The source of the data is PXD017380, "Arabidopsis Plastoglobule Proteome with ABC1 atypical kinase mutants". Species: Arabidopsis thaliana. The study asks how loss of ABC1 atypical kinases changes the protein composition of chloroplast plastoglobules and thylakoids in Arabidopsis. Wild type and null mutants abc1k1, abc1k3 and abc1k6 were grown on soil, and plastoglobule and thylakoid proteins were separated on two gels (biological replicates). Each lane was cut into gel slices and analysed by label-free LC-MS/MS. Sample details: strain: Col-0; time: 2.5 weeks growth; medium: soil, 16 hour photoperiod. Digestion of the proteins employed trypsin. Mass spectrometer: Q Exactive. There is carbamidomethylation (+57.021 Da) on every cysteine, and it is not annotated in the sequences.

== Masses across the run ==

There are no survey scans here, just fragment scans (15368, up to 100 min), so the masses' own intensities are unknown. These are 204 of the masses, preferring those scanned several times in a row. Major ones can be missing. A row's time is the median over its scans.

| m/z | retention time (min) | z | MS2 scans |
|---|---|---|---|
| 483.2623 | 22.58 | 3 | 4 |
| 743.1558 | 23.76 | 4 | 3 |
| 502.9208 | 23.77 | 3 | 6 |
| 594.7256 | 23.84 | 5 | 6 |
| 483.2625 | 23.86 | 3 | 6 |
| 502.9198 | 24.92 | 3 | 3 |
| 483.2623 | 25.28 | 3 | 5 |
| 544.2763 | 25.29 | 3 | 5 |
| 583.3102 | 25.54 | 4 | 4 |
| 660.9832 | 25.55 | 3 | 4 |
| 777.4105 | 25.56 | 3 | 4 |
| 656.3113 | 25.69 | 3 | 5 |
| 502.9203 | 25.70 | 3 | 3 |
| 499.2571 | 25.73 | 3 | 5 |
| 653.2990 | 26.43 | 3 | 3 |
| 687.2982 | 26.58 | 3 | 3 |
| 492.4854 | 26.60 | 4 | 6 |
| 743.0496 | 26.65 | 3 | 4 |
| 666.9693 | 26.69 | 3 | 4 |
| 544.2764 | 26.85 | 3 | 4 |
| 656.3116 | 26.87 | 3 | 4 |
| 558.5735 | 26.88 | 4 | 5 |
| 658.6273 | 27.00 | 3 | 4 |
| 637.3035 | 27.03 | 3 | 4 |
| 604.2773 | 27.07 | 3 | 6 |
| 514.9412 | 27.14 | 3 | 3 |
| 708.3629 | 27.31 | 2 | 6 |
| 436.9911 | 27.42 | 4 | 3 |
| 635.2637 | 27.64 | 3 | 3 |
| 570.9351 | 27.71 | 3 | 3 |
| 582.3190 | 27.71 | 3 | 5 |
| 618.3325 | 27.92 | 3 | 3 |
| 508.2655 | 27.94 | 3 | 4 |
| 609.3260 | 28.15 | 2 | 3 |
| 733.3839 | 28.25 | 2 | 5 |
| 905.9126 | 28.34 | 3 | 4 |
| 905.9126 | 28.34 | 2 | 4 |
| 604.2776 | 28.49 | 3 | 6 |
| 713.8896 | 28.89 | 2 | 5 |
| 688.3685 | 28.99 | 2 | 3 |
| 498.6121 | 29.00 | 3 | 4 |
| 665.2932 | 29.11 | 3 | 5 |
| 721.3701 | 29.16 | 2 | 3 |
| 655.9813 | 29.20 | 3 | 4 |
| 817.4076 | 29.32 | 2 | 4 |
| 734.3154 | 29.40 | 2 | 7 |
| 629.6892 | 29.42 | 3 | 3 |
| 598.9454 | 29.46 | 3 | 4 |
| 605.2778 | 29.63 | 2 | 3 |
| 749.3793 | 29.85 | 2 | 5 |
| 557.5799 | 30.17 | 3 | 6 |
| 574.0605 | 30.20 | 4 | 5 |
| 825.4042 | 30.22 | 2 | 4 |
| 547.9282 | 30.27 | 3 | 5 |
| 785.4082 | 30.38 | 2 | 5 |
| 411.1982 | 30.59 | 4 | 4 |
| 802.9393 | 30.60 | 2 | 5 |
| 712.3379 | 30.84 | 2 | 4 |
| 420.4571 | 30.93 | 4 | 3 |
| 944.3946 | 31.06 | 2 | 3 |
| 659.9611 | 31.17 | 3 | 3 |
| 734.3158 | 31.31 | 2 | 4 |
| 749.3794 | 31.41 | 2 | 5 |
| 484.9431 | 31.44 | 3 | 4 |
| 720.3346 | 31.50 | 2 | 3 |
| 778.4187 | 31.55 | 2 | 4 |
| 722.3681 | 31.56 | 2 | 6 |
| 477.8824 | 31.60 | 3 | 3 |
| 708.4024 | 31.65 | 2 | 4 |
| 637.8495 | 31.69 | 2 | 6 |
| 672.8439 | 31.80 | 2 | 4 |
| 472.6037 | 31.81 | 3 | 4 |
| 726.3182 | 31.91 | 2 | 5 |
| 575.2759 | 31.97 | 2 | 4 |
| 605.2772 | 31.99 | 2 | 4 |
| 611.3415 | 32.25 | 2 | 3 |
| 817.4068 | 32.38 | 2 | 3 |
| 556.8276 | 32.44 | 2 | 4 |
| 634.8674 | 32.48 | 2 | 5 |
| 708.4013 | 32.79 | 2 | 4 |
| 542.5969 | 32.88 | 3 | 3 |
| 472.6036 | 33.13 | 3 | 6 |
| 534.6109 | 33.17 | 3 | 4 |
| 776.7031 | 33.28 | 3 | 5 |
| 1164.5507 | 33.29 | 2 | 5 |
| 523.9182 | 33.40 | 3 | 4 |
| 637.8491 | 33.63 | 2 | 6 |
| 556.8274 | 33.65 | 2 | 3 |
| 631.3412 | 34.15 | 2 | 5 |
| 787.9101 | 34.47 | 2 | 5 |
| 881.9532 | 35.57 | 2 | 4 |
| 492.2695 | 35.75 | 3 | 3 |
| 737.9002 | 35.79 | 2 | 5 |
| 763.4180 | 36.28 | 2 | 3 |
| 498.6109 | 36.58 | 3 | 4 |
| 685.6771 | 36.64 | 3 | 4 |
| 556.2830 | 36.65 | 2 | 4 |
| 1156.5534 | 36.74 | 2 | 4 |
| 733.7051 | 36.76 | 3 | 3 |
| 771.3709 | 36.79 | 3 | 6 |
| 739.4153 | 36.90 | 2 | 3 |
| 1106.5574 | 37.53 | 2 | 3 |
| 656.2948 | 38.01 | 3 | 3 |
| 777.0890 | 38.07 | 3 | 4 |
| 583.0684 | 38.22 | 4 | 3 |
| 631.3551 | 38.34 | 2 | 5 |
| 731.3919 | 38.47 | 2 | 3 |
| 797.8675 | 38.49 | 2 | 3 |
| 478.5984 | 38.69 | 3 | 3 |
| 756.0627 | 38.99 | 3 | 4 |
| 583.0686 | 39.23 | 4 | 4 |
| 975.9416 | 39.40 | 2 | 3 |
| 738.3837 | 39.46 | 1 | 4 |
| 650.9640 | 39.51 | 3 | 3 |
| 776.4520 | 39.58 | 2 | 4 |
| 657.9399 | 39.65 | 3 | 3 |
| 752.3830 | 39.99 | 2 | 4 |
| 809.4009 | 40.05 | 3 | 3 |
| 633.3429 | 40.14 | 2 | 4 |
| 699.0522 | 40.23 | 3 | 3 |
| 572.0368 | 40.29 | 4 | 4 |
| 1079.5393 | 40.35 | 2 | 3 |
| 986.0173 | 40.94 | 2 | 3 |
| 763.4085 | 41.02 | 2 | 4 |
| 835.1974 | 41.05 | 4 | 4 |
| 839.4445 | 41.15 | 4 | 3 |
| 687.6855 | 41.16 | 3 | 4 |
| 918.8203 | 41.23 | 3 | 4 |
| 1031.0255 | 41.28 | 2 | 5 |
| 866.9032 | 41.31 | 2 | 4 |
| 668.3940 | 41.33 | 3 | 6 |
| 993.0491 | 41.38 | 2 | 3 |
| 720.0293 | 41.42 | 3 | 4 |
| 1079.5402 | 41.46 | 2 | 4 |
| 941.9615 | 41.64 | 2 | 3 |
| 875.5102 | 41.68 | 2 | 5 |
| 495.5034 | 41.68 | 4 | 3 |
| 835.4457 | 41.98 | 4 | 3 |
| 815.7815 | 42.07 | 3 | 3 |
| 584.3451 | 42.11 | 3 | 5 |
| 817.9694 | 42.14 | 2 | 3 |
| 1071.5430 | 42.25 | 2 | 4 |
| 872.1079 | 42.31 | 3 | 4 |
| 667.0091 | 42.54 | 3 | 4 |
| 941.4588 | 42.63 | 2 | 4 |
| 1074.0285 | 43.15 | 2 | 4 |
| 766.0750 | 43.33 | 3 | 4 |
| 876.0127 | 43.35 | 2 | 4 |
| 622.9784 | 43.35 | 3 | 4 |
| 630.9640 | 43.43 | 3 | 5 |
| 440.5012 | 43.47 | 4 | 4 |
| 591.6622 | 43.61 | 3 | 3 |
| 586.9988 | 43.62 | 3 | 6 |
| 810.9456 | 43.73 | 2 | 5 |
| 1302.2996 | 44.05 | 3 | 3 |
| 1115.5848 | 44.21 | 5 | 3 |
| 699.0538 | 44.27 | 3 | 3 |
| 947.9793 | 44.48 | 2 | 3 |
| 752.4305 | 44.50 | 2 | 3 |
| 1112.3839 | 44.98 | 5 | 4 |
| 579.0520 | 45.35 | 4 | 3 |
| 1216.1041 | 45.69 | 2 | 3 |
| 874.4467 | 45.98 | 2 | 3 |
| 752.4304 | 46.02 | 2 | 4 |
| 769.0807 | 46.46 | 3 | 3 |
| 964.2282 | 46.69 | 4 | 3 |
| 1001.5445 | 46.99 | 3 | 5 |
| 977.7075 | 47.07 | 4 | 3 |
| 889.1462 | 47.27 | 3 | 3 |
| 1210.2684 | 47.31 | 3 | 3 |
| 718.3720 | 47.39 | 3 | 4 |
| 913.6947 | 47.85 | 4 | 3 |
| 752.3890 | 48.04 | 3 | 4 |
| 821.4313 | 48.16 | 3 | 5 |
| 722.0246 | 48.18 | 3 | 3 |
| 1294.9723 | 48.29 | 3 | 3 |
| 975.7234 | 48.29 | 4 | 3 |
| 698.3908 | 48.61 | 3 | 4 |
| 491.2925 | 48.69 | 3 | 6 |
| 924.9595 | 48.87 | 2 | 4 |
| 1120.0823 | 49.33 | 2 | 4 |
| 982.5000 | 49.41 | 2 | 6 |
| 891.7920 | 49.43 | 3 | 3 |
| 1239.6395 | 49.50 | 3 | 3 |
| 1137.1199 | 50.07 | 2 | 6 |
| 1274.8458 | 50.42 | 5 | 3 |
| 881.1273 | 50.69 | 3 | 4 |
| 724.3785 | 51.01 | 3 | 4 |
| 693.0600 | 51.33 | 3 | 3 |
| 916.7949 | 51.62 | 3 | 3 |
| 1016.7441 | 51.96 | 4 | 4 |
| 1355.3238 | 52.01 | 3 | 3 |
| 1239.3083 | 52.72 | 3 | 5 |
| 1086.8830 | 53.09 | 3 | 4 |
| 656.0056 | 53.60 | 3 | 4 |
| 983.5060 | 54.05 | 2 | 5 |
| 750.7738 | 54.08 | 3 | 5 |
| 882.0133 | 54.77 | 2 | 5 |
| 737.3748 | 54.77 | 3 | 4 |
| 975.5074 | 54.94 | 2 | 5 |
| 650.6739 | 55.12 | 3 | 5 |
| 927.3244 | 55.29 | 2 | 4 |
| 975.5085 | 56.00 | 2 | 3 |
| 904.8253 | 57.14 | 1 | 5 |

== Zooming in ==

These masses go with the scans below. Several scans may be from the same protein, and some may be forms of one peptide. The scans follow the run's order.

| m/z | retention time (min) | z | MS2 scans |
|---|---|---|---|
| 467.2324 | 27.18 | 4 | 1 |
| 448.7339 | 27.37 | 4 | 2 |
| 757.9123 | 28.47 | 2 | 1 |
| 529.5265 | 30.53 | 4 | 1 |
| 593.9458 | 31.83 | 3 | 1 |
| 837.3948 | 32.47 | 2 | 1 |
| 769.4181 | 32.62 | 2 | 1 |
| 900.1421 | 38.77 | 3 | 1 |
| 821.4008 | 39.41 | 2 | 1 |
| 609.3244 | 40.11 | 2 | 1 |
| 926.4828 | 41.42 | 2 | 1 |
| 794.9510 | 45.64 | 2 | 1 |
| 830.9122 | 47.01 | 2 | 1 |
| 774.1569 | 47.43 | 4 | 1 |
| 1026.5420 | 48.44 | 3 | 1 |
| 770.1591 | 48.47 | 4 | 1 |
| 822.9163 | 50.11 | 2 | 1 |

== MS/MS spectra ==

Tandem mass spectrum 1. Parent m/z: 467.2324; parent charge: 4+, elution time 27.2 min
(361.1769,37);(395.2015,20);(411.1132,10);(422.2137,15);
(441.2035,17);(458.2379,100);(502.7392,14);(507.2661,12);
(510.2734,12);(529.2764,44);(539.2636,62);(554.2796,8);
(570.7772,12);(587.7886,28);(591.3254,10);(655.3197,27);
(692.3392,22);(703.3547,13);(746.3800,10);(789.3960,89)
Assignment: GLGM(ox)HVITHDPYAPADR
Est. probability: 0.90
From: D-3-phosphoglycerate dehydrogenase 3, chloroplastic (PGDH3, Q9LT69)
Fragment assignments: y4 458.2379 | y5 529.2764 | y6 692.3392 | y7 789.3960 | y7^2+ 395.2015 | y13^2+ 746.3800 | b10^2+ 539.2636 | b11^2+ 587.7886 | y4-NH3 441.2035

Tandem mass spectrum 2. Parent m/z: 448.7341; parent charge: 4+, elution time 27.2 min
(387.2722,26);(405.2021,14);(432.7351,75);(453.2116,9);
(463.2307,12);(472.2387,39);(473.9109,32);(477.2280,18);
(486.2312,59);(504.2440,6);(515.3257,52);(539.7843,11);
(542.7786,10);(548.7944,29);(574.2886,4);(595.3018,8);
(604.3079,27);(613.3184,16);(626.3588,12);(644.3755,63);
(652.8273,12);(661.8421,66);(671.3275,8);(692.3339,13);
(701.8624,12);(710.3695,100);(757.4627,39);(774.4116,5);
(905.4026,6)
Assignment: M(ox)PKPPEDSHLEQIVR
Est. probability: 0.99
From: Acetolactate synthase, chloroplastic (ALS, P17597)
Fragment assignments: y3 387.2722 | y4 515.3257 | y5 644.3755 | y6 757.4627 | y9^2+ 548.7944 | y10^2+ 613.3184 | y11^2+ 661.8421 | y12^2+ 710.3695 | y12^3+ 473.9109 | y13^2+ 774.4116 | y5-H2O 626.3588 | y9-H2O^2+ 539.7843 | y10-H2O^2+ 604.3079 | y11-H2O^2+ 652.8273 | y12-NH3^2+ 701.8624 | b4-NH3 453.2116 | precursor-CH4SO^4+ 432.7351

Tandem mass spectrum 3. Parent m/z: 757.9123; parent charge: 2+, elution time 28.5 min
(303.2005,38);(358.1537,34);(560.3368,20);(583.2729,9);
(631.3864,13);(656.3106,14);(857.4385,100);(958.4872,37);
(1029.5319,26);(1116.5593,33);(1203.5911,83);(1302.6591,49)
Assignment: LVVSSATPQEVEQK
Est. probability: 0.90
From: chorismate mutase (AT9943_LOCUS18837, A0A7G2FDR8)
Fragment assignments: y7 857.4385 | y8 958.4872 | y9 1029.5319 | y10 1116.5593 | y11 1203.5911 | y12 1302.6591 | internal PQEVE 583.2729

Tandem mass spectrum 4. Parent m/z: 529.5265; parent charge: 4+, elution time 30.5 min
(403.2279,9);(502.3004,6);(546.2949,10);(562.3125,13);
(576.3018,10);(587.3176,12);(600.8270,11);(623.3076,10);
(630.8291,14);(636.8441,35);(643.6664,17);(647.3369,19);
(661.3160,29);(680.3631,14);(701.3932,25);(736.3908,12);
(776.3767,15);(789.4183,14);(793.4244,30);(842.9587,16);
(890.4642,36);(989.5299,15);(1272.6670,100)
Assignment: SVDEVNAKPWVTKDELER
Est. probability: 0.99
From: hypothetical protein (AT9943_LOCUS18356, A0A7G2FCF7)
Fragment assignments: y4 546.2949 | y5 661.3160 | y6 789.4183 | y7 890.4642 | y8 989.5299 | y10 1272.6670 | y10^2+ 636.8441 | y12^2+ 736.3908 | y13^2+ 793.4244 | y14^2+ 842.9587 | y14^3+ 562.3125 | y16^3+ 643.6664

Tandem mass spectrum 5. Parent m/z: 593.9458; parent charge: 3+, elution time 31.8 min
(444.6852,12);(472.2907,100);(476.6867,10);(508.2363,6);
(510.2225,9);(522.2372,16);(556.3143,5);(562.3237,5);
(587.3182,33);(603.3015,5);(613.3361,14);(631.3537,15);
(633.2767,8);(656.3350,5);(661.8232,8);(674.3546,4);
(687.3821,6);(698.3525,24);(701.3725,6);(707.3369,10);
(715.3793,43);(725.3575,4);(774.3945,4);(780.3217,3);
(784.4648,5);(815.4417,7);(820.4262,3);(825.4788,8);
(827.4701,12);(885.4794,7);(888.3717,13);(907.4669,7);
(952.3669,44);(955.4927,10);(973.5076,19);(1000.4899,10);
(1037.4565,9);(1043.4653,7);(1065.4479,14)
Assignment: FGHYQM(ox)DGLQDPLSR
Est. probability: 0.99
From: hypothetical protein (AT9943_LOCUS10295, A0A7G2EIX0)
Fragment assignments: y4 472.2907 | y5 587.3182 | y6 715.3793 | y8 885.4794 | y9 1000.4899 | b5 633.2767 | b6 780.3217 | b8 952.3669 | b8^2+ 476.6867 | b9 1065.4479 | y6-NH3 698.3525 | b8-CH4SO 888.3717 | a9 1037.4565

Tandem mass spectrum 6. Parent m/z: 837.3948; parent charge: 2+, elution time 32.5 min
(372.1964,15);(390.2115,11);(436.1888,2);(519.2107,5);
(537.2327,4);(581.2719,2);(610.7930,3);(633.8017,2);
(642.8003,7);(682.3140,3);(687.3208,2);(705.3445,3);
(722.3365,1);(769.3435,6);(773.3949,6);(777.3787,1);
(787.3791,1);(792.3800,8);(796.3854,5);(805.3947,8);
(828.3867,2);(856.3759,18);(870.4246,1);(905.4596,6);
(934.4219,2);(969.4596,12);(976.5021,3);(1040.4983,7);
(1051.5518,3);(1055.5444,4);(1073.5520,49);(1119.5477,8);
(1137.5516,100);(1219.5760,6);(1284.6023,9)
Assignment: EIFM(ox)PALSSTM(ox)TEGK
Est. probability: 0.99
From: Dihydrolipoyllysine-residue acetyltransferase component 4 of pyruvate dehydrogenase complex, chloroplastic (LTA2, Q9SQI8) (or a close relative)
Fragment assignments: y5 581.2719 | y6 682.3140 | y7 769.3435 | y8 856.3759 | y9 969.4596 | y10 1040.4983 | y11 1137.5516 | y12 1284.6023 | y12^2+ 642.8003 | b3 390.2115 | b4 537.2327 | b8 905.4596 | y7-CH4SO 705.3445 | y8-CH4SO 792.3800 | y10-CH4SO 976.5021 | y11-CH4SO 1073.5520 | y11-H2O 1119.5477 | y12-H2O^2+ 633.8017 | b3-H2O 372.1964 | b6-H2O 687.3208 | precursor-CH4SO^2+ 805.3947 | precursor-H2O^2+ 828.3867

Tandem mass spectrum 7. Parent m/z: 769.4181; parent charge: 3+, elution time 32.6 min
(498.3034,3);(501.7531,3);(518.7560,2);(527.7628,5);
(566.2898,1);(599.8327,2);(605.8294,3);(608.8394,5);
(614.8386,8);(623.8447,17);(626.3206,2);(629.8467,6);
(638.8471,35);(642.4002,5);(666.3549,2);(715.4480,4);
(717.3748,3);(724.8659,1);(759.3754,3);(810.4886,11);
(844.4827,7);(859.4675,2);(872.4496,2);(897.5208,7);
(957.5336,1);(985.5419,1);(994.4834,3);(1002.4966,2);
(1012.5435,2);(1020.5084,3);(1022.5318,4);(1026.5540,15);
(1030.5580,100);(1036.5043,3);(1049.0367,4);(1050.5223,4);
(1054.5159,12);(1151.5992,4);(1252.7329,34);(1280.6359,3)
Assignment: unidentified

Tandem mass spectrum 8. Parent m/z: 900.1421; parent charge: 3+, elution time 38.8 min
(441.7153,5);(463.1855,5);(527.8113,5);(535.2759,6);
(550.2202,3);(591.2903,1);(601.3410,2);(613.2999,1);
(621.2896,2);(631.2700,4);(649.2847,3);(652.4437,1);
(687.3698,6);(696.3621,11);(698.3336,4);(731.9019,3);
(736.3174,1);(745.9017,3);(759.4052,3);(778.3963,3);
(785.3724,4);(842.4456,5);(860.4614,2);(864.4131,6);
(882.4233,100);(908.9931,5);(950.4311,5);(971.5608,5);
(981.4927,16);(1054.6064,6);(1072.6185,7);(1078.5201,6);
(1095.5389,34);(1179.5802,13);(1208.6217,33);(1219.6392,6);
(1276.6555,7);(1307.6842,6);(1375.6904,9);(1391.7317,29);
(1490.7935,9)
Assignment: VITKPLTM(ox)ATFGDVLNVPSYDSVSK
Est. probability: 0.99
From: Probable mitochondrial-processing peptidase subunit alpha-2, chloroplastic/mitochondrial (MPPalpha2, O04308)
Fragment assignments: y5 535.2759 | y6 698.3336 | y7 785.3724 | y8 882.4233 | y8^2+ 441.7153 | y9 981.4927 | y10 1095.5389 | y11 1208.6217 | y12 1307.6842 | b6 652.4437 | b9 971.5608 | b10 1072.6185 | b13 1391.7317 | b13^2+ 696.3621 | b14 1490.7935 | b14^2+ 745.9017 | b17^2+ 908.9931 | b24^2+ 1276.6555 | y10-NH3 1078.5201 | b10-H2O 1054.6064 | b10-H2O^2+ 527.8113 | b11-H2O^2+ 601.3410 | b13-H2O^2+ 687.3698 | internal PSYD 463.1855 | internal PSYDS 550.2202 | internal PSYDSV 649.2847

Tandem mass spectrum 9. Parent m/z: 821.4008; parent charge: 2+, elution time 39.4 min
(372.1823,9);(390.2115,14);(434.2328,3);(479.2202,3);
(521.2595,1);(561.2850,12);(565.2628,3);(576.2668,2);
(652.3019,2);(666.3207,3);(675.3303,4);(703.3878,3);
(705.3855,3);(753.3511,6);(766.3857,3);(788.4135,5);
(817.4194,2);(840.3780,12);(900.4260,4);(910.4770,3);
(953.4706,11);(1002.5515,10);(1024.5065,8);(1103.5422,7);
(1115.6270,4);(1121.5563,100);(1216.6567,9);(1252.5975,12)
Assignment: EIFMPALSSTMTEGK
Est. probability: 0.99
From: Dihydrolipoyllysine-residue acetyltransferase component 4 of pyruvate dehydrogenase complex, chloroplastic (LTA2, Q9SQI8) (or a close relative)
Fragment assignments: y4 434.2328 | y5 565.2628 | y6 666.3207 | y7 753.3511 | y8 840.3780 | y9 953.4706 | y10 1024.5065 | y11 1121.5563 | y11^2+ 561.2850 | y12 1252.5975 | b3 390.2115 | y11-H2O 1103.5422

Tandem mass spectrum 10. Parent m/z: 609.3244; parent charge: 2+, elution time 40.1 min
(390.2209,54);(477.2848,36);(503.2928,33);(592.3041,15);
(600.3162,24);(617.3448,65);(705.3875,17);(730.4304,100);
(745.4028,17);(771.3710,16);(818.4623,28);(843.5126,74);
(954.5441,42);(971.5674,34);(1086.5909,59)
Assignment: MDQLLNLGWK
Est. probability: 0.99
From: NAD(P)H-quinone oxidoreductase subunit 1, chloroplastic (ndhA, Q37165)
Fragment assignments: y3 390.2209 | y4 503.2928 | y5 617.3448 | y6 730.4304 | y7 843.5126 | y8 971.5674 | y9 1086.5909 | y8-NH3 954.5441 | precursor-H2O^2+ 600.3162

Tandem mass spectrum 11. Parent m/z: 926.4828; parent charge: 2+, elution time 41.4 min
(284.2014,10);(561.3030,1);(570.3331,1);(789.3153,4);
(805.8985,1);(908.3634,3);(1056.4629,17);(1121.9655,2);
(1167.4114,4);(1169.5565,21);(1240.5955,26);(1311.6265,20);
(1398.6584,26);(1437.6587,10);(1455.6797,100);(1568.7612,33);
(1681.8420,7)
Assignment: AVLSSFLTQTEDYLHK
Est. probability: 0.60
From: ATP-dependent helicase BRM (BRM, Q6EVK6), if the peptide is right
Fragment assignments: y14 1681.8420 | b3 284.2014 | b13 1455.6797 | b14 1568.7612

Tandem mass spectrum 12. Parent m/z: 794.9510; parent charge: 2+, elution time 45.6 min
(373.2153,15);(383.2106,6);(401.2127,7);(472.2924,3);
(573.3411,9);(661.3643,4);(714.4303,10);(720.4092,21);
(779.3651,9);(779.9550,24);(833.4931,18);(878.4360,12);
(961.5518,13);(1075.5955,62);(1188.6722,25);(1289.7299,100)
Assignment: WITINQLFTVPTR
Est. probability: 0.99
From: Myrosinase 2 (TGG2, Q9C5C2)
Fragment assignments: y3 373.2153 | y4 472.2924 | y5 573.3411 | y6 720.4092 | y7 833.4931 | y8 961.5518 | y9 1075.5955 | y10 1188.6722 | y11 1289.7299 | b3-H2O 383.2106

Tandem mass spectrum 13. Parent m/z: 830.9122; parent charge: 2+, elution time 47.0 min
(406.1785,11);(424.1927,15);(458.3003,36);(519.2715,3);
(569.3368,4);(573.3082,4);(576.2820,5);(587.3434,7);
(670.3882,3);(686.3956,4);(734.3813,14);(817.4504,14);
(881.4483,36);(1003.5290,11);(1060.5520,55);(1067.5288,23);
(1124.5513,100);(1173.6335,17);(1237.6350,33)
Assignment: EFFLGWFM(ox)EPLTK
Est. probability: 0.99
From: Myrosinase 2 (TGG2, Q9C5C2) (or a close relative)
Fragment assignments: y4 458.3003 | y5 587.3434 | y6 734.3813 | y7 881.4483 | y8 1067.5288 | y9 1124.5513 | y10 1237.6350 | b3 424.1927 | y5-H2O 569.3368 | y7-CH4SO 817.4504 | y8-CH4SO 1003.5290 | y9-CH4SO 1060.5520 | y10-CH4SO 1173.6335 | b3-H2O 406.1785 | b5-H2O 576.2820

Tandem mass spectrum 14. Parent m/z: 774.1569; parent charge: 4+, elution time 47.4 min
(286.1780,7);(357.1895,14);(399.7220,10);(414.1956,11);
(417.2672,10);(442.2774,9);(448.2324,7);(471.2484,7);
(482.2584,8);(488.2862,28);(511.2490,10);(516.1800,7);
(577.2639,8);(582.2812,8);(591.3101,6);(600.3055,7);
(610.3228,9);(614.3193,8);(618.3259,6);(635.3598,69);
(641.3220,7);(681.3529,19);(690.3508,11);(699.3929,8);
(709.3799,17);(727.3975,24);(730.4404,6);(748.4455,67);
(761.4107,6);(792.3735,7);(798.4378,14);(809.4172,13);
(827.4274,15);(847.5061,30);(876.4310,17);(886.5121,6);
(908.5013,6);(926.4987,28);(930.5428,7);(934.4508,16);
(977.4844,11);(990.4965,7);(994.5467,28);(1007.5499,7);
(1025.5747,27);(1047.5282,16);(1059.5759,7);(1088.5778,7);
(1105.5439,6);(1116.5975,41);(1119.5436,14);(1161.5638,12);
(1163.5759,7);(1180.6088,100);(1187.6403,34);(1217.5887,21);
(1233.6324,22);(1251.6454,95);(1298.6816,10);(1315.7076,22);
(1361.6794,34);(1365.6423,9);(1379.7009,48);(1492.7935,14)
Assignment: VVSVGDGIAQVYGLNEIQAGEM(ox)VLFANGVK
Est. probability: 0.99
From: ATP synthase subunit alpha, mitochondrial (ATPA, P92549)
Fragment assignments: y5 488.2862 | y6 635.3598 | y7 748.4455 | y8 847.5061 | y9 994.5467 | y11 1180.6088 | y12 1251.6454 | y13 1379.7009 | y13^2+ 690.3508 | y14 1492.7935 | b3 286.1780 | b7 614.3193 | b8 727.3975 | b9 798.4378 | b10 926.4987 | b11 1025.5747 | y6-NH3 618.3259 | y9-CH4SO 930.5428 | y11-NH3 1163.5759 | y12-H2O 1233.6324 | y13-CH4SO 1315.7076 | y13-H2O 1361.6794 | y13-H2O^2+ 681.3529 | b8-H2O 709.3799 | b10-H2O 908.5013 | b11-H2O 1007.5499

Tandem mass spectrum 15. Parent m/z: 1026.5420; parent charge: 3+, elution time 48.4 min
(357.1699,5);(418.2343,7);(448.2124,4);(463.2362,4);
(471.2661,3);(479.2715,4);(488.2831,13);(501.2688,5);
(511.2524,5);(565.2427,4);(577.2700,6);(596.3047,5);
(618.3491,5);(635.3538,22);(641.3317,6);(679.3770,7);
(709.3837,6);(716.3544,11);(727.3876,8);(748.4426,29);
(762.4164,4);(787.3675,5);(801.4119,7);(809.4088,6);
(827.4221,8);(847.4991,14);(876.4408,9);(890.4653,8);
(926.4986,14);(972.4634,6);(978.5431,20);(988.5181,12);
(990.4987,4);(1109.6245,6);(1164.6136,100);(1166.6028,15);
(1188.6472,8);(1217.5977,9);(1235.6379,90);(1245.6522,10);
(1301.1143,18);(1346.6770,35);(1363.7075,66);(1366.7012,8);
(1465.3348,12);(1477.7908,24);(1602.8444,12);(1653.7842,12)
Relative to scan 14, this peptide measures about 15.99 Da lighter. The peaks in common include that scan's b8, b10, y5, y6, y7 and y8. Shifted by that mass: that scan's y9 to 978.5431, y11 to 1164.6136, y12 to 1235.6379, y13 to 1363.7075.
Assignment: VVSVGDGIAQVYGLNEIQAGEMVLFANGVK
Est. probability: 0.90
From: ATP synthase subunit alpha, mitochondrial (ATPA, P92549)
Fragment assignments: y5 488.2831 | y6 635.3538 | y7 748.4426 | y8 847.4991 | y9 978.5431 | y11 1164.6136 | y12 1235.6379 | y13 1363.7075 | b8 727.3876 | b10 926.4986 | b12 1188.6472 | b13 1245.6522 | y13-NH3 1346.6770 | b7-H2O 596.3047 | b8-H2O 709.3837

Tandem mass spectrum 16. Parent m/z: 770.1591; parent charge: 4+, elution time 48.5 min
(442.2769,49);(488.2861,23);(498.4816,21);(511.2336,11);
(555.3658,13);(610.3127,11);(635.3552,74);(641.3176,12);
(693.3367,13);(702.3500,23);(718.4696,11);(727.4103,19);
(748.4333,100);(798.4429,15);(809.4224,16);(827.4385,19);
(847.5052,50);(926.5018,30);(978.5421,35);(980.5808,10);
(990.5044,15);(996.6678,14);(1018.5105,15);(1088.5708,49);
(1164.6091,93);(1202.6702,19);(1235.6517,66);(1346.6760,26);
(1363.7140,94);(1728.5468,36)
The same neutral mass as scan 15, in a different charge state and at about the same time. Recurring here: that scan's y5, y6, y7, y8, y9, y11, y12 and y13.
Assignment: VVSVGDGIAQVYGLNEIQAGEMVLFANGVK
Est. probability: 0.90
From: ATP synthase subunit alpha, mitochondrial (ATPA, P92549)
Fragment assignments: y5 488.2861 | y6 635.3552 | y7 748.4333 | y8 847.5052 | y9 978.5421 | y11 1164.6091 | y12 1235.6517 | y13 1363.7140 | b5 442.2769 | b8 727.4103 | b9 798.4429 | b10 926.5018 | y13-NH3 1346.6760 | y19-NH3^2+ 1018.5105

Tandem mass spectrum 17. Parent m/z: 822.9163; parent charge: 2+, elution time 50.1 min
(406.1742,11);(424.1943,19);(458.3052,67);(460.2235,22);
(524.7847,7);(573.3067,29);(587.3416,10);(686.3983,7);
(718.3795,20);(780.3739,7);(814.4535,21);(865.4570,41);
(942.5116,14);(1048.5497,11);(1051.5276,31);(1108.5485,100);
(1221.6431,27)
Against scan 13, this peptide measures about 15.99 Da lighter. Shared peaks include scan 13's b3, y4 and y5. Shifted by that mass: scan 13's y6 to 718.3795, y7 to 865.4570, y8 to 1051.5276, y9 to 1108.5485, y10 to 1221.6431.
Assignment: EFFLGWFMEPLTK
Est. probability: 0.99
From: Myrosinase 2 (TGG2, Q9C5C2) (or a close relative)
Fragment assignments: y4 458.3052 | y5 587.3416 | y6 718.3795 | y7 865.4570 | y8 1051.5276 | y9 1108.5485 | y10 1221.6431 | b3 424.1943 | b6 780.3739 | b3-H2O 406.1742

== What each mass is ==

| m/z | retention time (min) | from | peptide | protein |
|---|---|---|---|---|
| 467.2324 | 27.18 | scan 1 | GLGM(ox)HVITHDPYAPADR | PGDH3 |
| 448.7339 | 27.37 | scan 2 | M(ox)PKPPEDSHLEQIVR | ALS |
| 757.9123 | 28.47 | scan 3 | LVVSSATPQEVEQK | chorismate mutase (A0A7G2FDR8) |
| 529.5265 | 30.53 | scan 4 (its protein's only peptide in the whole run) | SVDEVNAKPWVTKDELER | hypothetical protein (A0A7G2FCF7) (rests on one peptide) |
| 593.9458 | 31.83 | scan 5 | FGHYQM(ox)DGLQDPLSR | hypothetical protein (A0A7G2EIX0) |
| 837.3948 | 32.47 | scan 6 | EIFM(ox)PALSSTM(ox)TEGK | LTA2 (or a close relative) |
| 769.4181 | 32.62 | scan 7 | unknown | - |
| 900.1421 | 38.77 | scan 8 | VITKPLTM(ox)ATFGDVLNVPSYDSVSK | MPPalpha2 |
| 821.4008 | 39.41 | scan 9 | EIFMPALSSTMTEGK | LTA2 (or a close relative) |
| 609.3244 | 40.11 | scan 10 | MDQLLNLGWK | ndhA |
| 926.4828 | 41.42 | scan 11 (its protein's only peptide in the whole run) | AVLSSFLTQTEDYLHK (uncertain) | BRM, if the peptide is right (rests on one peptide) |
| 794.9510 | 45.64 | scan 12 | WITINQLFTVPTR | TGG2 |
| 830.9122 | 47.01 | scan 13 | EFFLGWFM(ox)EPLTK | TGG2 (or a close relative) |
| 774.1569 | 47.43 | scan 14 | VVSVGDGIAQVYGLNEIQAGEM(ox)VLFANGVK | ATPA |
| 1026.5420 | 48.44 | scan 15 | VVSVGDGIAQVYGLNEIQAGEMVLFANGVK | ATPA |
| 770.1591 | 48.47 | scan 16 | VVSVGDGIAQVYGLNEIQAGEMVLFANGVK | ATPA |
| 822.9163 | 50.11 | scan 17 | EFFLGWFMEPLTK | TGG2 (or a close relative) |

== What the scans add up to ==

- Scans 12, 13 and 17: 2 peptides of Myrosinase 2 (TGG2, Q9C5C2). These scans cover residues 212-224 and 309-321 of its 547 residues. 1 of the peptides could also come from a close relative.